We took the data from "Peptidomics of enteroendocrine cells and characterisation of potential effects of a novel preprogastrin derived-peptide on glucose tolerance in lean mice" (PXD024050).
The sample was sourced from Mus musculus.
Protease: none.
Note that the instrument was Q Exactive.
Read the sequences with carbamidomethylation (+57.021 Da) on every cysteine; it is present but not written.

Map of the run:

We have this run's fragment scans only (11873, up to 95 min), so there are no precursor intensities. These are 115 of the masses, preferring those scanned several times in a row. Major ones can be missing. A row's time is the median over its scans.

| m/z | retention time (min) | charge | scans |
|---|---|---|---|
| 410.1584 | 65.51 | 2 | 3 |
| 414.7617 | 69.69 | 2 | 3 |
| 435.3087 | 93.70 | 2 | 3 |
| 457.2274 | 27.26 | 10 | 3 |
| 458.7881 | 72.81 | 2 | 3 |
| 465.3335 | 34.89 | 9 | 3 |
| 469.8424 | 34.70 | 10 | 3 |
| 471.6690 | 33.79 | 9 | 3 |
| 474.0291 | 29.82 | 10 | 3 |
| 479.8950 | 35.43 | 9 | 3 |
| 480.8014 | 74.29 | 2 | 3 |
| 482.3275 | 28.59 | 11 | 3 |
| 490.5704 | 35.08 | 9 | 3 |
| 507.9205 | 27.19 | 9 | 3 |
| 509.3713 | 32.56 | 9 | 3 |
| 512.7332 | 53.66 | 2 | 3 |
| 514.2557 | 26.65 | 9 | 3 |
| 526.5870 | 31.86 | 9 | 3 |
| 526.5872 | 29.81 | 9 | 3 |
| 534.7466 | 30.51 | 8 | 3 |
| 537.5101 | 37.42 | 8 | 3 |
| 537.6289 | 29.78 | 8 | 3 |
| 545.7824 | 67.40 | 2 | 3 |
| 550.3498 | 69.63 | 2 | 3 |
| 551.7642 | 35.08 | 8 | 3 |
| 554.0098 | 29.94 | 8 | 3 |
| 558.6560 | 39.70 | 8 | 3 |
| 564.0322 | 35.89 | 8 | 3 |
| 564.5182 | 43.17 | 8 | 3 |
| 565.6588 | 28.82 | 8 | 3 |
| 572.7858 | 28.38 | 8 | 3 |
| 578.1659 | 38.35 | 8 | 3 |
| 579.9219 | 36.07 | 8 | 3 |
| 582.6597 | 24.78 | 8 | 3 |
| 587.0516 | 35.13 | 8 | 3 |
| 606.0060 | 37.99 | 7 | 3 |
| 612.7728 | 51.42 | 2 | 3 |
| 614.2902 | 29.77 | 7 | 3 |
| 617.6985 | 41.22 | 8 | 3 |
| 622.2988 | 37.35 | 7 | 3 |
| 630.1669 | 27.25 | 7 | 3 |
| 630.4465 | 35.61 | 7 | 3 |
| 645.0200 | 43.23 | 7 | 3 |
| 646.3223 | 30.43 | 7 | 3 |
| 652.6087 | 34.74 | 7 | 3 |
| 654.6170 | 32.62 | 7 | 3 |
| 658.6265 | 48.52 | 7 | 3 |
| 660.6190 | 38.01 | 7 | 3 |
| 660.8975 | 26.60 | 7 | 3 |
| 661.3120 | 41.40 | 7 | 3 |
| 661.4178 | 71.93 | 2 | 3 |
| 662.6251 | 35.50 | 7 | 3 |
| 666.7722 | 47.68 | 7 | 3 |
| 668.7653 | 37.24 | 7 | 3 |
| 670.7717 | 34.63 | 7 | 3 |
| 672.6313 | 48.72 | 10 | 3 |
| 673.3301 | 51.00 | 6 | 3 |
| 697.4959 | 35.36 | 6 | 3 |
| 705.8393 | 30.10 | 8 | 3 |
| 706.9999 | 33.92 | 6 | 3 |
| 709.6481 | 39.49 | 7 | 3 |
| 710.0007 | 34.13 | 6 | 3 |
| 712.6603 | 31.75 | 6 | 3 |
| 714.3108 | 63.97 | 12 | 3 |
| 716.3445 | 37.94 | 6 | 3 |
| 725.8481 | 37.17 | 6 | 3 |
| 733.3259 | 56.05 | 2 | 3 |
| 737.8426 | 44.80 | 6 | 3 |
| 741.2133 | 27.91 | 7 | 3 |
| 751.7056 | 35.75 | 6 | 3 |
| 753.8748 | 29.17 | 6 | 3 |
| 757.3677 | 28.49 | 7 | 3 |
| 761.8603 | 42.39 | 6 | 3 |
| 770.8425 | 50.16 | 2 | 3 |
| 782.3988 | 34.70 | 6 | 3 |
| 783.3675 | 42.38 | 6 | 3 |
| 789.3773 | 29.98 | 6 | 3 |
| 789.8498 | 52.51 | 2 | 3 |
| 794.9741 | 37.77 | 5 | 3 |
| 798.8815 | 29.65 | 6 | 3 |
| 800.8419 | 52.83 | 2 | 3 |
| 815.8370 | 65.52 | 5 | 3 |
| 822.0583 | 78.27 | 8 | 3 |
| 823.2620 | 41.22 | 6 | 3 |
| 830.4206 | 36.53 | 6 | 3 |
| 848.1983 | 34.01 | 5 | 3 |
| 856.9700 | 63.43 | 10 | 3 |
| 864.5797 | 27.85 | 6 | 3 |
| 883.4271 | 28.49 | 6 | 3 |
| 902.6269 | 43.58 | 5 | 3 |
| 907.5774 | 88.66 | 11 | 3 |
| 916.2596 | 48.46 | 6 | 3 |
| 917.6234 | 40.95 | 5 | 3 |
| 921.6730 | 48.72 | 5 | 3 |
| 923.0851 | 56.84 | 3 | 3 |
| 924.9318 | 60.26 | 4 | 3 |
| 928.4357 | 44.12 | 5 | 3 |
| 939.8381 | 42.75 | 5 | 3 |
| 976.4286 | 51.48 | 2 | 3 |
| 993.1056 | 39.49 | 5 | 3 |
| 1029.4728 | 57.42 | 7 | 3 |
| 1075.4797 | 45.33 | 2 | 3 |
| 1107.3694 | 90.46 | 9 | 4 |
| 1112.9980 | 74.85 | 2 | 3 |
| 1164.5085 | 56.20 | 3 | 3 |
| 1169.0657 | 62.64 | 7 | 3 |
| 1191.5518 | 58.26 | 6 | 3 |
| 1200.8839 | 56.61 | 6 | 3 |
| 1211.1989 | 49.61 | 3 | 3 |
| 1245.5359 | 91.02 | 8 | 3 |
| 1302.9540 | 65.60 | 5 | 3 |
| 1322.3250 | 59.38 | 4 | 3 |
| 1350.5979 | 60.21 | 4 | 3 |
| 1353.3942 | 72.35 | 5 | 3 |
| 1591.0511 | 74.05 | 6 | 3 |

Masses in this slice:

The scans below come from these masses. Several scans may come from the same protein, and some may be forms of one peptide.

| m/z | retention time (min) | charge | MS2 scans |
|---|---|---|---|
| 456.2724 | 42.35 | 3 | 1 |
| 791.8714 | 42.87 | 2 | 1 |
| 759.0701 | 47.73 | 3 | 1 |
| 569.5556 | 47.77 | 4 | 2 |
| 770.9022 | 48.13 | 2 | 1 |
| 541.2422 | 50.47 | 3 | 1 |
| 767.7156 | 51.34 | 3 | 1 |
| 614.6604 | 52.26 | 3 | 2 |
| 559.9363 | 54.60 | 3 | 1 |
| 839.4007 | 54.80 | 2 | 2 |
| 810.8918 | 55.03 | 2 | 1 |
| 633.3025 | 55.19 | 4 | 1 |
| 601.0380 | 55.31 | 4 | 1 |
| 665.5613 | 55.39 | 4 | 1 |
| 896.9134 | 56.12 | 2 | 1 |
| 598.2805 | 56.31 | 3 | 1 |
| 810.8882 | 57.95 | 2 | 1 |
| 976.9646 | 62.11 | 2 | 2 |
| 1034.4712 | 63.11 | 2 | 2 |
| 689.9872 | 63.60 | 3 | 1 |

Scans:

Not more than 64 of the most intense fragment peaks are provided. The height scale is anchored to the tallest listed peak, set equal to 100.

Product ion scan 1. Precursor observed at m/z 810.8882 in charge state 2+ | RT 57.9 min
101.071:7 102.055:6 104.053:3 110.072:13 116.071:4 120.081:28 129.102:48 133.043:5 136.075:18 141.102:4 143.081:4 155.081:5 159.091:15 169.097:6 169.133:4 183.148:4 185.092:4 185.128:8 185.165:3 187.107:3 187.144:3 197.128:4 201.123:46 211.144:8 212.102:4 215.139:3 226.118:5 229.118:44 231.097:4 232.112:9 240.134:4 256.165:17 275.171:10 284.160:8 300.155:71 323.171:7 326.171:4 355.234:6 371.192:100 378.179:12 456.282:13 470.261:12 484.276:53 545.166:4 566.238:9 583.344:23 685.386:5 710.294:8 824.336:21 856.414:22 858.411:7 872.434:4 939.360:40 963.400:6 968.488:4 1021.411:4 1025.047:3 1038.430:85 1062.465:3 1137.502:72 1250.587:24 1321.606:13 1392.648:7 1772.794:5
Assigned peaks:
| m/z | ion |
|---|---|
| 378.179 | y3 +CKA |
| 566.238 | y5 +GM |
| 710.294 | y7 +GS |
| 824.336 | y8 +N |
| 939.360 | y9 +D |
| 1038.430 | y10 +V |
| 1137.502 | y11 +V |
| 1250.587 | y12 +L |
| 1321.606 | y13 +A |
| 1392.648 | y14 +A |
| 229.118 | b2 +DI |
| 300.155 | b3 +A |
| 371.192 | b4 +A |
| 484.276 | b5 +L |
| 583.344 | b6 +V |
| 968.488 | b10 |
| 1021.411 | y10-NH3 |
| 201.123 | a2 |
| 456.282 | a5 |
| 143.081 | internal AA |
| 185.128 | internal IA |
| 256.165 | internal IAA |
| 355.234 | internal AALV |
| 104.053 | imm(M) |
| 133.043 | imm(C(cam)) |
Match: DIAALVVDNGSGMCKA
Probability correct: 99%
Other possibilities: n/a
Protein: Actin, cytoplasmic 1 (Actb, P60710)

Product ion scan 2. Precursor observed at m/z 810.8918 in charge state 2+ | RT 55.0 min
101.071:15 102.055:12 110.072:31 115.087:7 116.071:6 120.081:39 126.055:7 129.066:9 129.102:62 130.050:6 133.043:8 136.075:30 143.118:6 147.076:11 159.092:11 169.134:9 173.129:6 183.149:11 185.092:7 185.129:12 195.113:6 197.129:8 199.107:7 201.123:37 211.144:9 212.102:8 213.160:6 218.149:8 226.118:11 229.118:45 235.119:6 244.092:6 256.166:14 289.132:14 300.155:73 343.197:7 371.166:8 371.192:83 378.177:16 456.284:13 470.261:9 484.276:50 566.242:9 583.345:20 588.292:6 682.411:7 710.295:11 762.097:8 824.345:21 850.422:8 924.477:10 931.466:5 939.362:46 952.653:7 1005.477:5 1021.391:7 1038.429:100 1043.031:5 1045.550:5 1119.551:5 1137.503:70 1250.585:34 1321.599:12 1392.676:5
Same precursor as scan 1, but 3 min earlier. Shared peaks include scan 1's y3, y5, y7, y8, y9, y10, y11 and y12.
Assigned peaks:
| m/z | ion |
|---|---|
| 218.149 | y2 +KA |
| 378.177 | y3 +C |
| 566.242 | y5 +GM |
| 710.295 | y7 +GS |
| 824.345 | y8 +N |
| 939.362 | y9 +D |
| 1038.429 | y10 +V |
| 1137.503 | y11 +V |
| 1250.585 | y12 +L |
| 229.118 | b2 +DI |
| 300.155 | b3 +A |
| 371.192 | b4 +A |
| 484.276 | b5 +L |
| 583.345 | b6 +V |
| 682.411 | b7 +V |
| 201.123 | a2 |
| 343.197 | a4 |
| 456.284 | a5 |
| 185.129 | internal IA |
| 213.160 | internal LV |
| 256.166 | internal IAA |
| 289.132 | internal CK |
| 133.043 | imm(C(cam)) |
Match: DIAALVVDNGSGMCKA
Probability correct: 99%
Other possibilities: n/a
Protein: Actin, cytoplasmic 1 (Actb, P60710)

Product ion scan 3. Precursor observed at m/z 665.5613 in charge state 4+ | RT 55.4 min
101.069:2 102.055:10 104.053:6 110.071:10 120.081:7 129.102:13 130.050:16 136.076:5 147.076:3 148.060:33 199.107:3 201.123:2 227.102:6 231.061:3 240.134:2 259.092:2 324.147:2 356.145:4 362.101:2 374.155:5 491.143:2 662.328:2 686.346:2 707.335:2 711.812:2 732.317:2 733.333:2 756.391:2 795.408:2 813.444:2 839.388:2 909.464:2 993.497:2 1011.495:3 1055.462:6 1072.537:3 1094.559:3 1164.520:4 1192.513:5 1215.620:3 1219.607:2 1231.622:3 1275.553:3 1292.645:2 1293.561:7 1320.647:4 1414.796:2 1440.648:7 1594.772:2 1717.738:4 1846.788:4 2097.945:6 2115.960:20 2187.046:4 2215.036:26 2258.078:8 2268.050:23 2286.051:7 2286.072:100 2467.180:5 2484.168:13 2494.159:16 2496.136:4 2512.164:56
Assigned peaks:
| m/z | ion |
|---|---|
| 148.060 | y1 +E |
| 374.155 | y3 +PE |
| 813.444 | y7 |
| 231.061 | b2 +DD |
| 362.101 | b3 +M |
| 491.143 | b4 +E |
| 732.317 | b6 +KI |
| 1055.462 | b8 +WH |
| 1192.513 | b9 +H |
| 1293.561 | b10 +T |
| 1717.738 | b13 +FYN |
| 1846.788 | b14 +E |
| 2115.960 | b16 +LR |
| 2215.036 | b17 +V |
| 2286.072 | b18 +A |
| 2512.164 | b20 +PE |
| 130.050 | y1-H2O |
| 259.092 | y2-H2O |
| 356.145 | y3-H2O |
| 1275.553 | b10-H2O |
| 711.812 | b11-H2O++ |
| 2097.945 | b16-H2O |
| 2268.050 | b18-H2O |
| 2494.159 | b20-H2O |
| 1164.520 | a9 |
| 2187.046 | a17 |
| 2258.078 | a18 |
| 2484.168 | a20 |
| 199.107 | internal PE-CO |
| 227.102 | internal PE |
| 324.147 | internal WH |
| 102.055 | imm(E) |
| 104.053 | imm(M) |
| 110.071 | imm(H) |
| 120.081 | imm(F) |
| 136.076 | imm(Y) |
Match: DDMEKIWHHTFYNELRVAPEE
Probability correct: 99%
Other possibilities: n/a
Protein: Actin, cytoplasmic 1 (Actb, P60710) (or a close relative)

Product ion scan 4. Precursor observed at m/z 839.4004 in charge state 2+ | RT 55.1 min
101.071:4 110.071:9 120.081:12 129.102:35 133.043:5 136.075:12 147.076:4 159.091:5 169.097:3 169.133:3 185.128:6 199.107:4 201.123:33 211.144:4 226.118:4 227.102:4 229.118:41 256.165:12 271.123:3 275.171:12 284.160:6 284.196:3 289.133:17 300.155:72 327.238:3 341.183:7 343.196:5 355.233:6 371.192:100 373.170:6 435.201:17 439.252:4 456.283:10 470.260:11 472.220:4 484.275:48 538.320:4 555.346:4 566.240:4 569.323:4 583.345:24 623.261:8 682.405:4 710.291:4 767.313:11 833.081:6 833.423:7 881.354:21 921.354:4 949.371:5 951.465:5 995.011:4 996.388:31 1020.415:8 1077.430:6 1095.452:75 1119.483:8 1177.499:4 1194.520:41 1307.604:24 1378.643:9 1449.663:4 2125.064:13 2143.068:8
Against scan 2, the neutral mass is about 57.02 Da heavier. The peaks in common include scan 2's b2, b3, b4, b5, b6 and b7. Shifted by that mass: that scan's y2 to 275.171 (y3 here), y3 to 435.201 (y4 here), y5 to 623.261 (y6 here), y7 to 767.313 (y8 here), y8 to 881.354 (y9 here).
Assigned peaks:
| m/z | ion |
|---|---|
| 147.076 | y2 +AG |
| 275.171 | y3 +K |
| 435.201 | y4 +C |
| 566.240 | y5 +M |
| 623.261 | y6 +G |
| 710.291 | y7 +S |
| 767.313 | y8 +G |
| 881.354 | y9 +N |
| 996.388 | y10 +D |
| 1095.452 | y11 +V |
| 1194.520 | y12 +V |
| 1307.604 | y13 +L |
| 1378.643 | y14 +A |
| 229.118 | b2 +DI |
| 300.155 | b3 +A |
| 371.192 | b4 +A |
| 484.275 | b5 +L |
| 583.345 | b6 +V |
| 682.405 | b7 +V |
| 1177.499 | y12-NH3 |
| 201.123 | a2 |
| 343.196 | a4 |
| 456.283 | a5 |
| 555.346 | a6 |
| 185.128 | internal IA |
| 256.165 | internal IAA |
| 284.196 | internal ALV |
| 289.133 | internal CK |
| 355.233 | internal AALV |
| 133.043 | imm(C(cam)) |
Match: DIAALVVDNGSGMCKAG
Probability correct: 99%
Other possibilities: n/a
Protein: Actin, cytoplasmic 1 (Actb, P60710)

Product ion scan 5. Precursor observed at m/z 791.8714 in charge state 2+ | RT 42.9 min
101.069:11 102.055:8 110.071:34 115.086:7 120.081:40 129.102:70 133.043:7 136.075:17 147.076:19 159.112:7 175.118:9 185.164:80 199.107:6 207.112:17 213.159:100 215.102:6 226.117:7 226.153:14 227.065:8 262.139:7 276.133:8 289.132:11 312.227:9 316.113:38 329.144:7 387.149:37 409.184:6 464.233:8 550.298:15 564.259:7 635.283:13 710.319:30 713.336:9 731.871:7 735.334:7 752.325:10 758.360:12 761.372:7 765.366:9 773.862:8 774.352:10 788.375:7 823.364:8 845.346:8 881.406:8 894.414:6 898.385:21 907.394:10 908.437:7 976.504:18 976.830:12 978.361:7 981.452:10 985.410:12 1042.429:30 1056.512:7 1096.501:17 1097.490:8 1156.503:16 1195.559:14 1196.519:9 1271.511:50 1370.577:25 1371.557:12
Assigned peaks:
| m/z | ion |
|---|---|
| 147.076 | y2 +AG |
| 550.298 | y6 |
| 710.319 | y7 +C |
| 898.385 | y9 +GM |
| 985.410 | y10 +S |
| 1042.429 | y11 +G |
| 1156.503 | y12 +N |
| 1271.511 | y13 +D |
| 1370.577 | y14 +V |
| 735.334 | y15++ +V |
| 213.159 | b2 +LV |
| 312.227 | b3 +V |
| 276.133 | y3-H2O |
| 185.164 | a2 |
| 215.102 | internal VD |
| 289.132 | internal CK |
| 329.144 | internal VDN |
| 120.081 | imm(F) |
| 133.043 | imm(C(cam)) |
Match: LVVDNGSGMCKAGFAG
Probability correct: 99%
Other possibilities: n/a
Protein: Actin, cytoplasmic 1 (Actb, P60710)

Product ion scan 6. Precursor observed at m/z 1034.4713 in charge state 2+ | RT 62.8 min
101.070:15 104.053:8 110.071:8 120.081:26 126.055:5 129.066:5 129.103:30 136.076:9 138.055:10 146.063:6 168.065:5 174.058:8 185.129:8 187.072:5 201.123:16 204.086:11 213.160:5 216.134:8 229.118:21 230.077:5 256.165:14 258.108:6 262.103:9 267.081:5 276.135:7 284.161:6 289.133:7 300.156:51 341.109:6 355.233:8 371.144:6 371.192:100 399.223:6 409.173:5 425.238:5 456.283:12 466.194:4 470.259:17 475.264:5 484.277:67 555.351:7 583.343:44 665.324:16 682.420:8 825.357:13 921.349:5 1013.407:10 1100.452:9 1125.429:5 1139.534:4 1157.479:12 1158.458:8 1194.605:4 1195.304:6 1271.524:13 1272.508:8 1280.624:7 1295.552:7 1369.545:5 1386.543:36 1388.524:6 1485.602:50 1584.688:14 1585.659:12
Relative to scan 4, the neutral mass is about 390.14 Da heavier. The peaks in common include scan 4's b2, b3, b4, b5, b6 and b7. Shifted by that mass: scan 4's y3 to 665.324 (y7 here), y4 to 825.357 (y8 here), y6 to 1013.407 (y10 here), y7 to 1100.452 (y11 here), y8 to 1157.479 (y12 here).
Assigned peaks:
| m/z | ion |
|---|---|
| 262.103 | y3 +AGD |
| 409.173 | y4 +F |
| 466.194 | y5 +G |
| 665.324 | y7 +KA |
| 825.357 | y8 +C |
| 1013.407 | y10 +GM |
| 1100.452 | y11 +S |
| 1157.479 | y12 +G |
| 1271.524 | y13 +N |
| 1386.543 | y14 +D |
| 1485.602 | y15 +V |
| 1584.688 | y16 +V |
| 229.118 | b2 +DI |
| 300.156 | b3 +A |
| 371.192 | b4 +A |
| 484.277 | b5 +L |
| 583.343 | b6 +V |
| 682.420 | b7 +V |
| 201.123 | a2 |
| 456.283 | a5 |
| 555.351 | a6 |
| 101.070 | internal AG-CO |
| 129.066 | internal AG |
| 185.129 | internal IA |
| 213.160 | internal LV |
| 230.077 | internal DN |
| 256.165 | internal IAA |
| 276.135 | internal AGF |
| 289.133 | internal CK |
| 355.233 | internal AALV |
| 104.053 | imm(M) |
| 120.081 | imm(F) |
Match: DIAALVVDNGSGMCKAGFAGD
Probability correct: 90%
Other possibilities: n/a
Protein: Actin, cytoplasmic 1 (Actb, P60710)

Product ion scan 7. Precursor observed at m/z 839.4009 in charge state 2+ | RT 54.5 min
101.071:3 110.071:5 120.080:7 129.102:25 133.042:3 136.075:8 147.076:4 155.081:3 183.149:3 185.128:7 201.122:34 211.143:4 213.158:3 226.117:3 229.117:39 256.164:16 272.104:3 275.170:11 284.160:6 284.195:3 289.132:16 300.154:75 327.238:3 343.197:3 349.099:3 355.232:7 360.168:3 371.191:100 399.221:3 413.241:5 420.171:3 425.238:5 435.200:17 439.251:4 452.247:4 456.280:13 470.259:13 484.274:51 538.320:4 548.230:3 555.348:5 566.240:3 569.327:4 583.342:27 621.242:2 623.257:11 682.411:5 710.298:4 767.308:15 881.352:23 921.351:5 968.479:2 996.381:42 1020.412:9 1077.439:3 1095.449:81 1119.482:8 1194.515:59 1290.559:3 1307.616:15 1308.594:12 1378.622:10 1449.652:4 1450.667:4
The same precursor as scan 4. The peaks in common include that scan's y5, y6, y7, y8, y9, y10, y11 and y12.
Assigned peaks:
| m/z | ion |
|---|---|
| 147.076 | y2 +AG |
| 275.170 | y3 +K |
| 435.200 | y4 +C |
| 566.240 | y5 +M |
| 623.257 | y6 +G |
| 710.298 | y7 +S |
| 767.308 | y8 +G |
| 881.352 | y9 +N |
| 996.381 | y10 +D |
| 1095.449 | y11 +V |
| 548.230 | y11++ |
| 1194.515 | y12 +V |
| 229.117 | b2 +DI |
| 300.154 | b3 +A |
| 371.191 | b4 +A |
| 484.274 | b5 +L |
| 583.342 | b6 +V |
| 682.411 | b7 +V |
| 1077.439 | y11-H2O |
| 201.122 | a2 |
| 343.197 | a4 |
| 456.280 | a5 |
| 555.348 | a6 |
| 185.128 | internal IA |
| 213.158 | internal LV |
| 256.164 | internal IAA |
| 284.195 | internal ALV |
| 289.132 | internal CK |
| 349.099 | internal GMC |
| 355.232 | internal AALV |
| 360.168 | internal CKA |
| 420.171 | internal MCK |
| 133.042 | imm(C(cam)) |
Match: DIAALVVDNGSGMCKAG
Probability correct: 99%
Other possibilities: n/a
Protein: Actin, cytoplasmic 1 (Actb, P60710)

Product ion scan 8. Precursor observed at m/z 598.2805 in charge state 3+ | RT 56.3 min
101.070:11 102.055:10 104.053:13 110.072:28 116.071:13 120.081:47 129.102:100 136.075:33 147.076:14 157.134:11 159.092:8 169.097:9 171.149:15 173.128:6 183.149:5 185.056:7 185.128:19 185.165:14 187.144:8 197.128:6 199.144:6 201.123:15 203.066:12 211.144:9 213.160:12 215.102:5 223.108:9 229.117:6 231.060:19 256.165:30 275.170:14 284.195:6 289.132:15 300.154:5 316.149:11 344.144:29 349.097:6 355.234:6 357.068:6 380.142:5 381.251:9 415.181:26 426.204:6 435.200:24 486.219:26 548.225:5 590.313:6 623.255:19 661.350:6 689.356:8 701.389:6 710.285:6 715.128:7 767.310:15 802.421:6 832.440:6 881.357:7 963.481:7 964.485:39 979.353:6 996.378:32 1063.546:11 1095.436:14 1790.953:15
Against scan 7, this peptide measures about 115.03 Da heavier. Shared peaks include that scan's y4, y6, y7, y8, y9, y10, y11 and y11++. Moved by the same mass: that scan's b2 to 344.144 (b3 here), b3 to 415.181 (b4 here), b4 to 486.219 (b5 here).
Assigned peaks:
| m/z | ion |
|---|---|
| 147.076 | y2 +AG |
| 275.170 | y3 +K |
| 435.200 | y4 +C |
| 623.255 | y6 +GM |
| 710.285 | y7 +S |
| 767.310 | y8 +G |
| 881.357 | y9 +N |
| 996.378 | y10 +D |
| 1095.436 | y11 +V |
| 548.225 | y11++ |
| 231.060 | b2 +DD |
| 344.144 | b3 +I |
| 415.181 | b4 +A |
| 486.219 | b5 +A |
| 979.353 | y10-NH3 |
| 203.066 | a2 |
| 316.149 | a3 |
| 256.165 | internal IAA |
| 284.195 | internal ALV |
| 300.154 | internal DIA |
| 349.097 | internal GMC |
| 355.234 | internal AALV |
| 104.053 | imm(M) |
Match: DDIAALVVDNGSGMCKAG
Probability correct: 99%
Other possibilities: n/a
Protein: Actin, cytoplasmic 1 (Actb, P60710)

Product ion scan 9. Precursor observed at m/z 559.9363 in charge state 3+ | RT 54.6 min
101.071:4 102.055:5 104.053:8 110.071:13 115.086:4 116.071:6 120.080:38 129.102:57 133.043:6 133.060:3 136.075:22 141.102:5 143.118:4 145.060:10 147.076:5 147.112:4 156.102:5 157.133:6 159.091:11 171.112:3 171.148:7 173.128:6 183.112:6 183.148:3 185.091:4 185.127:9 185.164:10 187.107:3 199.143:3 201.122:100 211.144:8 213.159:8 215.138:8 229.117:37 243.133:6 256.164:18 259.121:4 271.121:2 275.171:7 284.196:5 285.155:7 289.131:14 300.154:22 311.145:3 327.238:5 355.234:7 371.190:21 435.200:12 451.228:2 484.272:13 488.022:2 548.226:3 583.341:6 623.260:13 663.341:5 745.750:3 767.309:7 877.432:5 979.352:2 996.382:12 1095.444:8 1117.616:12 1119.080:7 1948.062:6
The same neutral mass as scan 7, at another charge and at about the same time. Recurring here: that scan's y2, y3, y4, y6, y8, y10, y11 and y11++.
Assigned peaks:
| m/z | ion |
|---|---|
| 147.076 | y2 +AG |
| 275.171 | y3 +K |
| 435.200 | y4 +C |
| 623.260 | y6 +GM |
| 767.309 | y8 +GS |
| 996.382 | y10 +DN |
| 1095.444 | y11 +V |
| 548.226 | y11++ |
| 229.117 | b2 +DI |
| 300.154 | b3 +A |
| 371.190 | b4 +A |
| 484.272 | b5 +L |
| 583.341 | b6 +V |
| 979.352 | y10-NH3 |
| 201.122 | a2 |
| 145.060 | internal GS |
| 157.133 | internal IA-CO |
| 171.148 | internal VV-CO |
| 185.127 | internal IA |
| 185.164 | internal LV-CO |
| 199.143 | internal VV |
| 213.159 | internal LV |
| 256.164 | internal IAA |
| 284.196 | internal ALV |
| 289.131 | internal CK |
| 355.234 | internal AALV |
| 104.053 | imm(M) |
| 133.043 | imm(C(cam)) |
Match: DIAALVVDNGSGMCKAG
Probability correct: 99%
Other possibilities: n/a
Protein: Actin, cytoplasmic 1 (Actb, P60710)

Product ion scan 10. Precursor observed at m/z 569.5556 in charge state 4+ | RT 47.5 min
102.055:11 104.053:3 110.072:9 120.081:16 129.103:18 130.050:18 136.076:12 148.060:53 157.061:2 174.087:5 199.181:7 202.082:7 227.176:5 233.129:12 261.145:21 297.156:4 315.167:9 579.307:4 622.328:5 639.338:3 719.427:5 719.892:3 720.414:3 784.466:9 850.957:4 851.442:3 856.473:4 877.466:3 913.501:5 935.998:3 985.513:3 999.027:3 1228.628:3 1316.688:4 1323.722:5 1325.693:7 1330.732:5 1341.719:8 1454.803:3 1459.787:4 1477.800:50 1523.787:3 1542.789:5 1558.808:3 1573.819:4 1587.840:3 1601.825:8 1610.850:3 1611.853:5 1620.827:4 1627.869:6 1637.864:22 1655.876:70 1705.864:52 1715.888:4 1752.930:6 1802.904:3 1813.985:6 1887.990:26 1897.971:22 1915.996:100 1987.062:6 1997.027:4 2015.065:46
Assigned peaks:
| m/z | ion |
|---|---|
| 148.060 | y1 +E |
| 261.145 | y2 +L |
| 202.082 | b2 +NS |
| 315.167 | b3 +I |
| 1542.789 | b13 |
| 1655.876 | b14 +I |
| 1752.930 | b15 +P |
| 1915.996 | b16 +Y |
| 639.338 | b16+++ |
| 2015.065 | b17 +V |
| 130.050 | y1-H2O |
| 297.156 | b3-H2O |
| 1637.864 | b14-H2O |
| 1897.971 | b16-H2O |
| 999.027 | b17-H2O++ |
| 174.087 | a2 |
| 1887.990 | a16 |
| 1987.062 | a17 |
| 199.181 | internal II-CO |
| 227.176 | internal II |
| 102.055 | imm(E) |
| 110.072 | imm(H) |
| 136.076 | imm(Y) |
Match: NSIIGDHKRWPHTIPYVLE
Probability correct: 90%
Other possibilities: n/a
Protein: Meprin A subunit beta (Mep1b, Q61847)

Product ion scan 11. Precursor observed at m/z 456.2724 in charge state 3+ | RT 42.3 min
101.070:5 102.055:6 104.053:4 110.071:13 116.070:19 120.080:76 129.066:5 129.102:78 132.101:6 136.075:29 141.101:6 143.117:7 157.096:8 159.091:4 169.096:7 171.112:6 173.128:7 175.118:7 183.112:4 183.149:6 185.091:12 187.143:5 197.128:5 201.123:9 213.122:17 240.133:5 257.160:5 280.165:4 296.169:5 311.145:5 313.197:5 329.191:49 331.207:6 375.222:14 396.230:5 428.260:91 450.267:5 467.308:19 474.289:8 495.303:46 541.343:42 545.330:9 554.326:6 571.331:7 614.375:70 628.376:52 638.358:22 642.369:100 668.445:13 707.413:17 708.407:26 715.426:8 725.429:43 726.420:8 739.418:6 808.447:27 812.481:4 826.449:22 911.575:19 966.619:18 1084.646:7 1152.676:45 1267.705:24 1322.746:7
Assigned peaks:
| m/z | ion |
|---|---|
| 116.070 | y1 +P |
| 329.191 | y3 +GR |
| 428.260 | y4 +V |
| 541.343 | y5 +I |
| 628.376 | y6 +S |
| 725.429 | y7 +P |
| 169.096 | b2 +AP |
| 396.230 | b4 +RA |
| 495.303 | b5 +V |
| 642.369 | b6 +F |
| 739.418 | b7 +P |
| 826.449 | b8 +S |
| 707.413 | y7-H2O |
| 708.407 | y7-NH3 |
| 808.447 | b8-H2O |
| 141.101 | a2 |
| 467.308 | a5 |
| 614.375 | a6 |
| 450.267 | precursor-H2O+++ |
| 129.102 | internal VG-CO |
| 143.117 | internal AV-CO |
| 157.096 | internal VG |
| 171.112 | internal AV |
| 173.128 | internal SI-CO |
| 183.112 | internal SI-H2O |
| 185.091 | internal PS |
| 201.123 | internal SI |
| 313.197 | internal VGR |
| 571.331 | internal PRAVF |
| 120.080 | imm(F) |
Match: APRAVFPSIVGRP
Probability correct: 90%
Other possibilities: n/a
Protein: Actin, cytoplasmic 1 (Actb, P60710) (or a close relative)

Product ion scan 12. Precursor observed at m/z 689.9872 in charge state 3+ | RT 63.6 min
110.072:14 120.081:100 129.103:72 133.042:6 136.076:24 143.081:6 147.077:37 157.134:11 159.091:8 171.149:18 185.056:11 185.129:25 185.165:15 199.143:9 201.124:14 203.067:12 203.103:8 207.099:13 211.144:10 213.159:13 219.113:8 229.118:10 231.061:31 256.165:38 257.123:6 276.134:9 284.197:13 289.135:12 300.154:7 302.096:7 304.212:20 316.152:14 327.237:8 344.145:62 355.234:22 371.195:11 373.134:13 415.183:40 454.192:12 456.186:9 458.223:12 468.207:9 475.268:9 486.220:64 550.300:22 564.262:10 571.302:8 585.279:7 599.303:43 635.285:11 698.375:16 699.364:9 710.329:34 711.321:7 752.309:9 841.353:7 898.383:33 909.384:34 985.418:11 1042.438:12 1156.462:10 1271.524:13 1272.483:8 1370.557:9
Compared with scan 8, the neutral mass is about 275.12 Da heavier. Recurring here: scan 8's b2, b3, b4, b5 and y2. Shifted by that mass: scan 8's y3 to 550.300 (y6 here), y4 to 710.329 (y7 here), y6 to 898.383 (y9 here), y7 to 985.418 (y10 here), y8 to 1042.438 (y11 here).
Assigned peaks:
| m/z | ion |
|---|---|
| 147.077 | y2 +AG |
| 550.300 | y6 |
| 710.329 | y7 +C |
| 841.353 | y8 +M |
| 898.383 | y9 +G |
| 985.418 | y10 +S |
| 1042.438 | y11 +G |
| 1271.524 | y13 +DN |
| 1370.557 | y14 +V |
| 231.061 | b2 +DD |
| 344.145 | b3 +I |
| 415.183 | b4 +A |
| 486.220 | b5 +A |
| 599.303 | b6 +L |
| 698.375 | b7 +V |
| 276.134 | y3-H2O |
| 468.207 | b5-H2O |
| 203.067 | a2 |
| 316.152 | a3 |
| 458.223 | a5 |
| 143.081 | internal AA |
| 157.134 | internal IA-CO |
| 171.149 | internal VV-CO |
| 185.129 | internal IA |
| 185.165 | internal LV-CO |
| 199.143 | internal VV |
| 201.124 | internal DI-CO |
| 213.159 | internal LV |
| 219.113 | internal FA |
| 229.118 | internal DI |
| 256.165 | internal IAA |
| 284.197 | internal ALV |
| 289.135 | internal CK |
| 300.154 | internal DIA |
| 355.234 | internal AALV |
| 371.195 | internal DIAA |
| 120.081 | imm(F) |
| 133.042 | imm(C(cam)) |
Match: DDIAALVVDNGSGMCKAGFAG
Probability correct: 99%
Other possibilities: n/a
Protein: Actin, cytoplasmic 1 (Actb, P60710)

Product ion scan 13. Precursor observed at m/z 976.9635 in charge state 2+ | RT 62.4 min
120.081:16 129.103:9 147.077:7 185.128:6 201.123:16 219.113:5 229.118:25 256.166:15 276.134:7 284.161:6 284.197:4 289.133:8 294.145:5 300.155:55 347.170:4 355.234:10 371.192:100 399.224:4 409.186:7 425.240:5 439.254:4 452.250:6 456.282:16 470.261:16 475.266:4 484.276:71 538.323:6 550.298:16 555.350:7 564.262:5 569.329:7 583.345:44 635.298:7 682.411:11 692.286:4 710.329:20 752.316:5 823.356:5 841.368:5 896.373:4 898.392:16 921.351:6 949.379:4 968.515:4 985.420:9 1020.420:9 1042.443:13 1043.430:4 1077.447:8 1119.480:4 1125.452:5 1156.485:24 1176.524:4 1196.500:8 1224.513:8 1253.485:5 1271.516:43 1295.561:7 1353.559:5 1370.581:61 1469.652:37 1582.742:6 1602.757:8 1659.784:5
Relative to scan 6, the neutral mass is about 115.02 Da lighter. The peaks in common include that scan's b2, b3, b4, b5, b6 and b7. Shifted by that mass: that scan's y7 to 550.298 (y6 here), y8 to 710.329 (y7 here), y10 to 898.392 (y9 here), y11 to 985.420 (y10 here), y12 to 1042.443 (y11 here).
Assigned peaks:
| m/z | ion |
|---|---|
| 147.077 | y2 +AG |
| 294.145 | y3 +F |
| 550.298 | y6 +KAG |
| 710.329 | y7 +C |
| 841.368 | y8 +M |
| 898.392 | y9 +G |
| 985.420 | y10 +S |
| 1042.443 | y11 +G |
| 1156.485 | y12 +N |
| 1271.516 | y13 +D |
| 1370.581 | y14 +V |
| 1469.652 | y15 +V |
| 1582.742 | y16 +L |
| 229.118 | b2 +DI |
| 300.155 | b3 +A |
| 371.192 | b4 +A |
| 484.276 | b5 +L |
| 583.345 | b6 +V |
| 682.411 | b7 +V |
| 1602.757 | b16 |
| 1659.784 | b17 +G |
| 276.134 | y3-H2O |
| 1353.559 | y14-NH3 |
| 201.123 | a2 |
| 456.282 | a5 |
| 555.350 | a6 |
| 185.128 | internal IA |
| 219.113 | internal FA |
| 256.166 | internal IAA |
| 284.197 | internal ALV |
| 289.133 | internal CK |
| 347.170 | internal AGFA |
| 355.234 | internal AALV |
| 120.081 | imm(F) |
Match: DIAALVVDNGSGMCKAGFAG
Probability correct: 99%
Other possibilities: n/a
Protein: Actin, cytoplasmic 1 (Actb, P60710)

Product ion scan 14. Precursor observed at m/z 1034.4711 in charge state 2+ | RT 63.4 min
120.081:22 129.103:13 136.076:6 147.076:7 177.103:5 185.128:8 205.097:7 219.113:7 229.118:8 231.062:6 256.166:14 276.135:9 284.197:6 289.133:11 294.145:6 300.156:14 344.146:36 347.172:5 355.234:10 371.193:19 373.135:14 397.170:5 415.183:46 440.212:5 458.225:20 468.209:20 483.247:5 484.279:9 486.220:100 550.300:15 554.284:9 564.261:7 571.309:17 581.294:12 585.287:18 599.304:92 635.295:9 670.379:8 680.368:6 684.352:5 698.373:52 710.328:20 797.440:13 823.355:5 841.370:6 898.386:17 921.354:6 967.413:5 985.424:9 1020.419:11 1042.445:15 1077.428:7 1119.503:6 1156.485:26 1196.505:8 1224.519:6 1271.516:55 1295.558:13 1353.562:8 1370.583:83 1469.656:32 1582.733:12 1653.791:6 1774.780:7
Same neutral mass as scan 12, at another charge and at about the same time. The peaks in common include scan 12's y6, y7, y8, y9, y10, y11, y13 and y14.
Assigned peaks:
| m/z | ion |
|---|---|
| 147.076 | y2 +AG |
| 294.145 | y3 +F |
| 550.300 | y6 +KAG |
| 710.328 | y7 +C |
| 841.370 | y8 +M |
| 898.386 | y9 +G |
| 985.424 | y10 +S |
| 1042.445 | y11 +G |
| 1156.485 | y12 +N |
| 1271.516 | y13 +D |
| 1370.583 | y14 +V |
| 1469.656 | y15 +V |
| 1582.733 | y16 +L |
| 231.062 | b2 +DD |
| 344.146 | b3 +I |
| 415.183 | b4 +A |
| 486.220 | b5 +A |
| 599.304 | b6 +L |
| 698.373 | b7 +V |
| 797.440 | b8 +V |
| 276.135 | y3-H2O |
| 967.413 | y10-H2O |
| 1353.562 | y14-NH3 |
| 397.170 | b4-H2O |
| 468.209 | b5-H2O |
| 581.294 | b6-H2O |
| 680.368 | b7-H2O |
| 458.225 | a5 |
| 571.309 | a6 |
| 670.379 | a7 |
| 177.103 | internal GF-CO |
| 185.128 | internal IA |
| 205.097 | internal GF |
| 219.113 | internal FA |
| 229.118 | internal DI |
| 256.166 | internal IAA |
| 284.197 | internal ALV |
| 289.133 | internal CK |
| 300.156 | internal DIA |
| 347.172 | internal AGFA |
| 355.234 | internal AALV |
| 371.193 | internal DIAA |
| 120.081 | imm(F) |
Match: DDIAALVVDNGSGMCKAGFAG
Probability correct: 90%
Other possibilities: n/a
Protein: Actin, cytoplasmic 1 (Actb, P60710)

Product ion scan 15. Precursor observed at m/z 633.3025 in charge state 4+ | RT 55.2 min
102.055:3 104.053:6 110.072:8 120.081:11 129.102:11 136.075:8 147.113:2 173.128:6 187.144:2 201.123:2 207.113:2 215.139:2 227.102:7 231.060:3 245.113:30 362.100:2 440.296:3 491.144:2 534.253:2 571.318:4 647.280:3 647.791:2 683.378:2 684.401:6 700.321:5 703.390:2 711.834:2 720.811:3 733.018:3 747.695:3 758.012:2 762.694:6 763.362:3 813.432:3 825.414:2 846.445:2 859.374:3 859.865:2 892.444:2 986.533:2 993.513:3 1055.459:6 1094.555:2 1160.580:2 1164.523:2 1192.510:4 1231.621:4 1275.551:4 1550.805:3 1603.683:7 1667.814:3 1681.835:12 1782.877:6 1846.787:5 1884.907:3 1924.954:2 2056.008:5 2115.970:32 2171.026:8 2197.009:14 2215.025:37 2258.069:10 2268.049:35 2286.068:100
Relative to scan 3, the neutral mass is about 129.04 Da lighter. The peaks in common include scan 3's b3, b4, b8, b9, b14, b16, b17 and b18. Moved by the same mass: that scan's y3 to 245.113 (y2 here), y7 to 684.401 (y6 here).
Assigned peaks:
| m/z | ion |
|---|---|
| 245.113 | y2 +PE |
| 571.318 | y5 +RVA |
| 684.401 | y6 +L |
| 813.432 | y7 +E |
| 231.060 | b2 +DD |
| 362.100 | b3 +M |
| 491.144 | b4 +E |
| 1055.459 | b8 |
| 1192.510 | b9 +H |
| 647.280 | b10++ +T |
| 720.811 | b11++ +F |
| 1603.683 | b12 +Y |
| 859.374 | b13++ +N |
| 1846.787 | b14 +E |
| 2115.970 | b16 +LR |
| 2215.025 | b17 +V |
| 2286.068 | b18 +A |
| 762.694 | b18+++ |
| 227.102 | y2-H2O |
| 1275.551 | b10-H2O |
| 2197.009 | b17-H2O |
| 2268.049 | b18-H2O |
| 1164.523 | a9 |
| 2258.069 | a18 |
| 440.296 | internal LRVA |
| 102.055 | imm(E) |
| 104.053 | imm(M) |
| 110.072 | imm(H) |
| 120.081 | imm(F) |
| 136.075 | imm(Y) |
Match: DDMEKIWHHTFYNELRVAPE
Probability correct: 99%
Other possibilities: n/a
Protein: Actin, cytoplasmic 1 (Actb, P60710) (or a close relative)

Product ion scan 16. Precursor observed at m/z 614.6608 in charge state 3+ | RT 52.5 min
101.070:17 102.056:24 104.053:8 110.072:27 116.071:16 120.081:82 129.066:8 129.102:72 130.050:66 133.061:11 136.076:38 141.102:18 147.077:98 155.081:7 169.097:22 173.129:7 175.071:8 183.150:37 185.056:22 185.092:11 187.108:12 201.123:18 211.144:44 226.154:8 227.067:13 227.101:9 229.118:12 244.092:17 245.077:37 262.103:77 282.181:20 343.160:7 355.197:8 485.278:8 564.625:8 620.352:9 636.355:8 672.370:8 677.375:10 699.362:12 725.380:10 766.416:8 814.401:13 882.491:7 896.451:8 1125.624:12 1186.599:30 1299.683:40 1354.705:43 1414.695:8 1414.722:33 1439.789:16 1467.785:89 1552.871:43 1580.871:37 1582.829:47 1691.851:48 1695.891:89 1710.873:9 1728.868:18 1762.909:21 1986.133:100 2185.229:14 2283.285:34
Assigned peaks:
| m/z | ion |
|---|---|
| 147.077 | y1 +Q |
| 262.103 | y2 +D |
| 1728.868 | y16 |
| 211.144 | b2 +LP |
| 282.181 | b3 +A |
| 1125.624 | b10 |
| 677.375 | b12++ +ID |
| 1467.785 | b14 +GG |
| 1580.871 | b15 +I |
| 1695.891 | b16 +D |
| 129.066 | y1-H2O |
| 130.050 | y1-NH3 |
| 244.092 | y2-H2O |
| 245.077 | y2-NH3 |
| 1710.873 | y16-H2O |
| 766.416 | b7-NH3 |
| 725.380 | b14-H2O++ |
| 183.150 | a2 |
| 1439.789 | a14 |
| 1552.871 | a15 |
| 141.102 | internal PA-CO |
| 169.097 | internal PA |
| 201.123 | internal DI-CO |
| 227.101 | internal PE |
| 229.118 | internal DI |
| 343.160 | internal IDGG |
| 355.197 | internal PEK |
| 101.070 | imm(Q) |
| 102.056 | imm(E) |
| 120.081 | imm(F) |
Match: LPAPEKFVKDIDGGIDQ
Probability correct: 99%
Other possibilities: n/a
Protein: Meprin A subunit beta (Mep1b, Q61847)

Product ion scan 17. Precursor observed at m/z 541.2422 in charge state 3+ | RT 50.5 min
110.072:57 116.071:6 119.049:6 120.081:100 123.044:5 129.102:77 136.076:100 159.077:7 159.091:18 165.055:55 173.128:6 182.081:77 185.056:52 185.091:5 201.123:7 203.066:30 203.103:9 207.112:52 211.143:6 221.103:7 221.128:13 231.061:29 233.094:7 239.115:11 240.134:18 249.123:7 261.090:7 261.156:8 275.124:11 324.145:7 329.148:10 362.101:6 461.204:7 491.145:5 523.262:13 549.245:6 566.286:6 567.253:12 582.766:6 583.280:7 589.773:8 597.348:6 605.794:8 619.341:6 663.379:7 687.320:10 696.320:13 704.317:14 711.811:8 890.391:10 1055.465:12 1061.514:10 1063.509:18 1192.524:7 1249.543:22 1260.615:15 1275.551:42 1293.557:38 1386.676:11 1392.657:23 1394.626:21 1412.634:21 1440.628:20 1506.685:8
Against scan 15, this peptide measures about 908.48 Da lighter. Recurring here: scan 15's b2, b3, b4, b8 and b9.
Assigned peaks:
| m/z | ion |
|---|---|
| 182.081 | y1 +Y |
| 329.148 | y2 +F |
| 567.253 | y4 +HT |
| 704.317 | y5 +H |
| 890.391 | y6 +W |
| 566.286 | y8++ +KI |
| 1260.615 | y9 +E |
| 696.320 | y10++ +M |
| 1506.685 | y11 +D |
| 231.061 | b2 +DD |
| 362.101 | b3 +M |
| 491.145 | b4 +E |
| 1055.465 | b8 |
| 1192.524 | b9 +H |
| 1293.557 | b10 +T |
| 1440.628 | b11 +F |
| 549.245 | y4-H2O |
| 275.124 | y4-H2O++ |
| 687.320 | y10-H2O++ |
| 1275.551 | b10-H2O |
| 711.811 | b11-H2O++ |
| 203.066 | a2 |
| 1412.634 | a11 |
| 221.103 | internal HT-H2O |
| 221.128 | internal TF-CO |
| 233.094 | internal ME-CO |
| 239.115 | internal HT |
| 249.123 | internal TF |
| 261.090 | internal ME |
| 324.145 | internal WH |
| 461.204 | internal WHH |
| 110.072 | imm(H) |
| 120.081 | imm(F) |
| 136.076 | imm(Y) |
| 159.091 | imm(W) |
Match: DDMEKIWHHTFY
Probability correct: 99%
Other possibilities: n/a
Protein: Actin, cytoplasmic 1 (Actb, P60710) (or a close relative)

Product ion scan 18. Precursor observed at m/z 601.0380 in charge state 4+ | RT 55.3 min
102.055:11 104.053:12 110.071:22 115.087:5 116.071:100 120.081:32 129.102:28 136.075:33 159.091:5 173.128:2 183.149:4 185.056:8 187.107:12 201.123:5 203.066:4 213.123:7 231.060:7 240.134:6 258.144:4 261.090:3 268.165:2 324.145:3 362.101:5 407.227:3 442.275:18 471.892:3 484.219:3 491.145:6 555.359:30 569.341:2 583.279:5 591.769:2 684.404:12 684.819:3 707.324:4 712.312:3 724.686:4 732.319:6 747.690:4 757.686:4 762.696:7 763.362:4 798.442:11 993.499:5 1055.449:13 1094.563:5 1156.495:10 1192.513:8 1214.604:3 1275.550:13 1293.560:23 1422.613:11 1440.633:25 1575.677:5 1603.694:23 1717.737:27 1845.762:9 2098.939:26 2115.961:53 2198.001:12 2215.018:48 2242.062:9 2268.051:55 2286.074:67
Relative to scan 15, the neutral mass is about 129.06 Da lighter. The peaks in common include scan 15's b4, b8, b9, b12, b16, b17, b18 and b18+++. Shifted by that mass: that scan's b14 to 1717.737 (b13 here).
Assigned peaks:
| m/z | ion |
|---|---|
| 116.071 | y1 +P |
| 187.107 | y2 +A |
| 442.275 | y4 +RV |
| 555.359 | y5 +L |
| 684.404 | y6 +E |
| 798.442 | y7 +N |
| 231.060 | b2 +DD |
| 362.101 | b3 +M |
| 491.145 | b4 +E |
| 732.319 | b6 +KI |
| 1055.449 | b8 +WH |
| 1192.513 | b9 +H |
| 1293.560 | b10 +T |
| 1440.633 | b11 +F |
| 1603.694 | b12 +Y |
| 1717.737 | b13 +N |
| 2115.961 | b16 +ELR |
| 2215.018 | b17 +V |
| 2286.074 | b18 +A |
| 762.696 | b18+++ |
| 268.165 | y3-H2O |
| 1275.550 | b10-H2O |
| 1422.613 | b11-H2O |
| 712.312 | b11-NH3++ |
| 2098.939 | b16-NH3 |
| 2198.001 | b17-NH3 |
| 2268.051 | b18-H2O |
| 203.066 | a2 |
| 240.134 | internal EK-H2O |
| 258.144 | internal EK |
| 261.090 | internal ME |
| 324.145 | internal WH |
| 102.055 | imm(E) |
| 104.053 | imm(M) |
| 110.071 | imm(H) |
| 120.081 | imm(F) |
| 136.075 | imm(Y) |
| 159.091 | imm(W) |
Match: DDMEKIWHHTFYNELRVAP
Probability correct: 99%
Other possibilities: n/a
Protein: Actin, cytoplasmic 1 (Actb, P60710) (or a close relative)

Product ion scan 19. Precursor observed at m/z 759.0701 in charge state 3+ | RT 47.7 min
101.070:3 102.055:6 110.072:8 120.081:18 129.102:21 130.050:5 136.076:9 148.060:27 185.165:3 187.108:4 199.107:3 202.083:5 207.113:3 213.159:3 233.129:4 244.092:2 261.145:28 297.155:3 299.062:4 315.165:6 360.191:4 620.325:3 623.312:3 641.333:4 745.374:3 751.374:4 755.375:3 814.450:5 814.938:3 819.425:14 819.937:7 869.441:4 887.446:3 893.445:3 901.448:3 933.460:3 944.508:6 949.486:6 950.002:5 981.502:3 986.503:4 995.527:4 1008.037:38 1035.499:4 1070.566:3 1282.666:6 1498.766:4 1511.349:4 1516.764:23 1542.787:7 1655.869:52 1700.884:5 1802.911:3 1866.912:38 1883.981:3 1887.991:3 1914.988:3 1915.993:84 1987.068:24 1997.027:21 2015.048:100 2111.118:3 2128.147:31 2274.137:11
The same neutral mass as scan 10, at another charge and at about the same time. Shared peaks include scan 10's b2, b3, b13, b14, b16, b17, y1 and y2.
Assigned peaks:
| m/z | ion |
|---|---|
| 148.060 | y1 +E |
| 261.145 | y2 +L |
| 620.325 | y5 +PYV |
| 202.083 | b2 +NS |
| 315.165 | b3 +I |
| 1542.787 | b13 |
| 1655.869 | b14 +I |
| 1915.993 | b16 +PY |
| 2015.048 | b17 +V |
| 1008.037 | b17++ |
| 2128.147 | b18 +L |
| 130.050 | y1-H2O |
| 887.446 | y14-NH3++ |
| 297.155 | b3-H2O |
| 819.425 | b14-H2O++ |
| 819.937 | b14-NH3++ |
| 949.486 | b16-H2O++ |
| 950.002 | b16-NH3++ |
| 1997.027 | b17-H2O |
| 2111.118 | b18-NH3 |
| 1887.991 | a16 |
| 1987.068 | a17 |
| 185.165 | internal VL-CO |
| 213.159 | internal VL |
| 360.191 | internal PYV |
| 102.055 | imm(E) |
| 110.072 | imm(H) |
| 136.076 | imm(Y) |
Match: NSIIGDHKRWPHTIPYVLE
Probability correct: 90%
Other possibilities: n/a
Protein: Meprin A subunit beta (Mep1b, Q61847)

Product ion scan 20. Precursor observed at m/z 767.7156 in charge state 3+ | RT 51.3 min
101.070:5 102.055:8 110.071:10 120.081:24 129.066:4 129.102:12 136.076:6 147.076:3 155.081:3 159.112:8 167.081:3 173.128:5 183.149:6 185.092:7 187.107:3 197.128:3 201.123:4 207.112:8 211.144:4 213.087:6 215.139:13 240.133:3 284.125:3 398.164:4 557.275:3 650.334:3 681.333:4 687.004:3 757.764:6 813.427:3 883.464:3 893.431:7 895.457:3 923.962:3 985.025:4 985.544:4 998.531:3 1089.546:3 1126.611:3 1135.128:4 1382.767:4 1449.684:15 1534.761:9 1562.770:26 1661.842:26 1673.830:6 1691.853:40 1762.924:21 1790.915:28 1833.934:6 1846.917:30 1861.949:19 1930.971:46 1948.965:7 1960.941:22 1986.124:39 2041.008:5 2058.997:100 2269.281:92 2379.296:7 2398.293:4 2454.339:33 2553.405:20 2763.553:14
Assigned peaks:
| m/z | ion |
|---|---|
| 1449.684 | y12 |
| 1562.770 | y13 +I |
| 1661.842 | y14 +V |
| 895.457 | y15++ +Q |
| 1846.917 | y16 +G |
| 923.962 | y16++ |
| 2058.997 | y18 +PD |
| 687.004 | y18+++ |
| 102.055 | a1 |
| 215.139 | a2 |
| 398.164 | internal PDGQ |
| 101.070 | imm(Q) |
| 120.081 | imm(F) |
Match: ELPDGQVITIGNERFRCPEA
Probability correct: 90%
Other possibilities: n/a
Protein: Actin, cytoplasmic 1 (Actb, P60710) (or a close relative)

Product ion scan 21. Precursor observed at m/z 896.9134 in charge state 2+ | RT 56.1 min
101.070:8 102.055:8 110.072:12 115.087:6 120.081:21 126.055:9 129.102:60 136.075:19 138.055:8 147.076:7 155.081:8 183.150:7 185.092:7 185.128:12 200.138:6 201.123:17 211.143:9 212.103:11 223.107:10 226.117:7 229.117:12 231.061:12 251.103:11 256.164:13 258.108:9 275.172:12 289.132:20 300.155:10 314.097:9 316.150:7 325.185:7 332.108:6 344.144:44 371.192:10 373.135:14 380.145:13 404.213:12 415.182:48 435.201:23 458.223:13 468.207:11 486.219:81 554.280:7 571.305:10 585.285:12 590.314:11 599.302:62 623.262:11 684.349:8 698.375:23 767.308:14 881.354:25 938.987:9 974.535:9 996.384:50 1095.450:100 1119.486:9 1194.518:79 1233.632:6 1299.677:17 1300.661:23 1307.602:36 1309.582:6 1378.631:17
Same neutral mass as scan 8, in a different charge state and at about the same time. Shared peaks include scan 8's y2, y3, y4, y6, y8, y9, y10 and y11.
Assigned peaks:
| m/z | ion |
|---|---|
| 147.076 | y2 +AG |
| 275.172 | y3 +K |
| 435.201 | y4 +C |
| 623.262 | y6 +GM |
| 767.308 | y8 +GS |
| 881.354 | y9 +N |
| 996.384 | y10 +D |
| 1095.450 | y11 +V |
| 1194.518 | y12 +V |
| 1307.602 | y13 +L |
| 1378.631 | y14 +A |
| 231.061 | b2 +DD |
| 344.144 | b3 +I |
| 415.182 | b4 +A |
| 486.219 | b5 +A |
| 599.302 | b6 +L |
| 698.375 | b7 +V |
| 468.207 | b5-H2O |
| 316.150 | a3 |
| 458.223 | a5 |
| 571.305 | a6 |
| 185.128 | internal IA |
| 200.138 | internal KA |
| 201.123 | internal DI-CO |
| 229.117 | internal DI |
| 256.164 | internal IAA |
| 289.132 | internal CK |
| 300.155 | internal DIA |
| 371.192 | internal DIAA |
Match: DDIAALVVDNGSGMCKAG
Probability correct: 99%
Other possibilities: n/a
Protein: Actin, cytoplasmic 1 (Actb, P60710)

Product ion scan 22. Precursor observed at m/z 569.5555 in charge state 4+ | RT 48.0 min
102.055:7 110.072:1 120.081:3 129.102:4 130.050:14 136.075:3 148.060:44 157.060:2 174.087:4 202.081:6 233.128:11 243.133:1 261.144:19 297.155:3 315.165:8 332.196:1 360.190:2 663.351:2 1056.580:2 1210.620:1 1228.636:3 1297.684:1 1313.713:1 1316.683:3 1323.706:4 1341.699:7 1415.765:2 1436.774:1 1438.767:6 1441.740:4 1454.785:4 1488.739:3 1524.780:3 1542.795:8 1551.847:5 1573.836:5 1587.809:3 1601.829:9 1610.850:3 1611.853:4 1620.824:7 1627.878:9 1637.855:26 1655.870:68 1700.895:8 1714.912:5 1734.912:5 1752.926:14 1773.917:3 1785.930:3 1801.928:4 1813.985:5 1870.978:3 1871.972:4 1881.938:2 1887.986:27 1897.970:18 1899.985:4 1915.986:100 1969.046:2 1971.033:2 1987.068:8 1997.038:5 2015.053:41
Same precursor as scan 10. Recurring here: scan 10's b3, b13, b14, b15, b16, b17, y1 and y2.
Assigned peaks:
| m/z | ion |
|---|---|
| 148.060 | y1 +E |
| 261.144 | y2 +L |
| 202.081 | b2 +NS |
| 315.165 | b3 +I |
| 1441.740 | b12 |
| 1542.795 | b13 +T |
| 1655.870 | b14 +I |
| 1752.926 | b15 +P |
| 1915.986 | b16 +Y |
| 2015.053 | b17 +V |
| 130.050 | y1-H2O |
| 243.133 | y2-H2O |
| 297.155 | b3-H2O |
| 1524.780 | b13-H2O |
| 1637.855 | b14-H2O |
| 1734.912 | b15-H2O |
| 1897.970 | b16-H2O |
| 1997.038 | b17-H2O |
| 174.087 | a2 |
| 1627.878 | a14 |
| 1887.986 | a16 |
| 1987.068 | a17 |
| 360.190 | internal PYV |
| 102.055 | imm(E) |
| 110.072 | imm(H) |
| 136.075 | imm(Y) |
Match: NSIIGDHKRWPHTIPYVLE
Probability correct: 99%
Other possibilities: n/a
Protein: Meprin A subunit beta (Mep1b, Q61847)

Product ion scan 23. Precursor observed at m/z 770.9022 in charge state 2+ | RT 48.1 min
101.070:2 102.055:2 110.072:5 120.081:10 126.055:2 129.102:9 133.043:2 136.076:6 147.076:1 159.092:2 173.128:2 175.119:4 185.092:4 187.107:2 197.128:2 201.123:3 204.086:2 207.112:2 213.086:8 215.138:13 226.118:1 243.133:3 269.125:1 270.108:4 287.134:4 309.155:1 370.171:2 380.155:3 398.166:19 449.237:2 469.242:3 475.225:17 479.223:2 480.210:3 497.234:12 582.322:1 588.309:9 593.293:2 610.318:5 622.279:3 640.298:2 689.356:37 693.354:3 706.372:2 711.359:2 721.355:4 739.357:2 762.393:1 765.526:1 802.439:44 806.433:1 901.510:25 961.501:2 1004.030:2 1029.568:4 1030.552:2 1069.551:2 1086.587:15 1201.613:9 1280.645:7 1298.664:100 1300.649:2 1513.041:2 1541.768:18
Against scan 20, this peptide measures about 760.34 Da lighter. Moved by the same mass: that scan's y12 to 689.356 (y6 here), y13 to 802.439 (y7 here), y14 to 901.510 (y8 here), y16 to 1086.587 (y10 here), y18 to 1298.664 (y12 here).
Assigned peaks:
| m/z | ion |
|---|---|
| 175.119 | y1 +R |
| 475.225 | y4 +GNE |
| 588.309 | y5 +I |
| 689.356 | y6 +T |
| 802.439 | y7 +I |
| 901.510 | y8 +V |
| 1029.568 | y9 +Q |
| 1086.587 | y10 +G |
| 1201.613 | y11 +D |
| 1298.664 | y12 +P |
| 243.133 | b2 +EL |
| 640.298 | b6 |
| 739.357 | b7 +V |
| 287.134 | y2-NH3 |
| 1280.645 | y12-H2O |
| 622.279 | b6-H2O |
| 721.355 | b7-H2O |
| 102.055 | a1 |
| 215.138 | a2 |
| 762.393 | precursor-NH3++ |
| 185.092 | internal PD-CO |
| 213.086 | internal PD |
| 270.108 | internal PDG |
| 398.166 | internal PDGQ |
| 497.234 | internal PDGQV |
| 610.318 | internal PDGQVI |
| 101.070 | imm(Q) |
Match: ELPDGQVITIGNER
Probability correct: 99%
Other possibilities: n/a
Protein: Actin, cytoplasmic 1 (Actb, P60710) (or a close relative)

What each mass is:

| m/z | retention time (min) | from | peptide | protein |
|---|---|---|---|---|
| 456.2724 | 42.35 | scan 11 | APRAVFPSIVGRP | Actb (or a close relative) |
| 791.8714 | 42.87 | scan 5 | LVVDNGSGMCKAGFAG | Actb |
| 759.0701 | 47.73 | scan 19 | NSIIGDHKRWPHTIPYVLE | Mep1b |
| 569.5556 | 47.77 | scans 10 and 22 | NSIIGDHKRWPHTIPYVLE | Mep1b |
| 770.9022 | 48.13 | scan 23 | ELPDGQVITIGNER | Actb (or a close relative) |
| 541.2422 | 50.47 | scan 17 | DDMEKIWHHTFY | Actb (or a close relative) |
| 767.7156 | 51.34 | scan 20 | ELPDGQVITIGNERFRCPEA | Actb (or a close relative) |
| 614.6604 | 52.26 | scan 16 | LPAPEKFVKDIDGGIDQ | Mep1b |
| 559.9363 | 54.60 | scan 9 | DIAALVVDNGSGMCKAG | Actb |
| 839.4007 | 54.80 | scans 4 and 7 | DIAALVVDNGSGMCKAG | Actb |
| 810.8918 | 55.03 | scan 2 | DIAALVVDNGSGMCKA | Actb |
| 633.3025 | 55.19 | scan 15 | DDMEKIWHHTFYNELRVAPE | Actb (or a close relative) |
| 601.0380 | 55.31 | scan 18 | DDMEKIWHHTFYNELRVAP | Actb (or a close relative) |
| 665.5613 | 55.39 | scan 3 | DDMEKIWHHTFYNELRVAPEE | Actb (or a close relative) |
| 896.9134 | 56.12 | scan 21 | DDIAALVVDNGSGMCKAG | Actb |
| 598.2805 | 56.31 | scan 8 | DDIAALVVDNGSGMCKAG | Actb |
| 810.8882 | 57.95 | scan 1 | DIAALVVDNGSGMCKA | Actb |
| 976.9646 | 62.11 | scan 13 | DIAALVVDNGSGMCKAGFAG | Actb |
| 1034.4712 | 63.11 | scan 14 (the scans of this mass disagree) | DDIAALVVDNGSGMCKAGFAG | Actb |
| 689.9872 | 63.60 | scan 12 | DDIAALVVDNGSGMCKAGFAG | Actb |

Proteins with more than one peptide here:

- Scans 1, 2, 3, 4, 5, 6, 7, 8, 9, 11, 12, 13, 14, 15, 17, 18, 20, 21 and 23: 14 peptides of Actin, cytoplasmic 1 (Actb, P60710). These scans cover residues 3-24, 26-38, 80-100 and 241-260 of its 375 residues. 7 of the peptides could also come from a close relative.
- Scans 10, 16, 19 and 22: 2 peptides of Meprin A subunit beta (Mep1b, Q61847). These scans cover residues 21-37 and 63-81 of its 704 residues.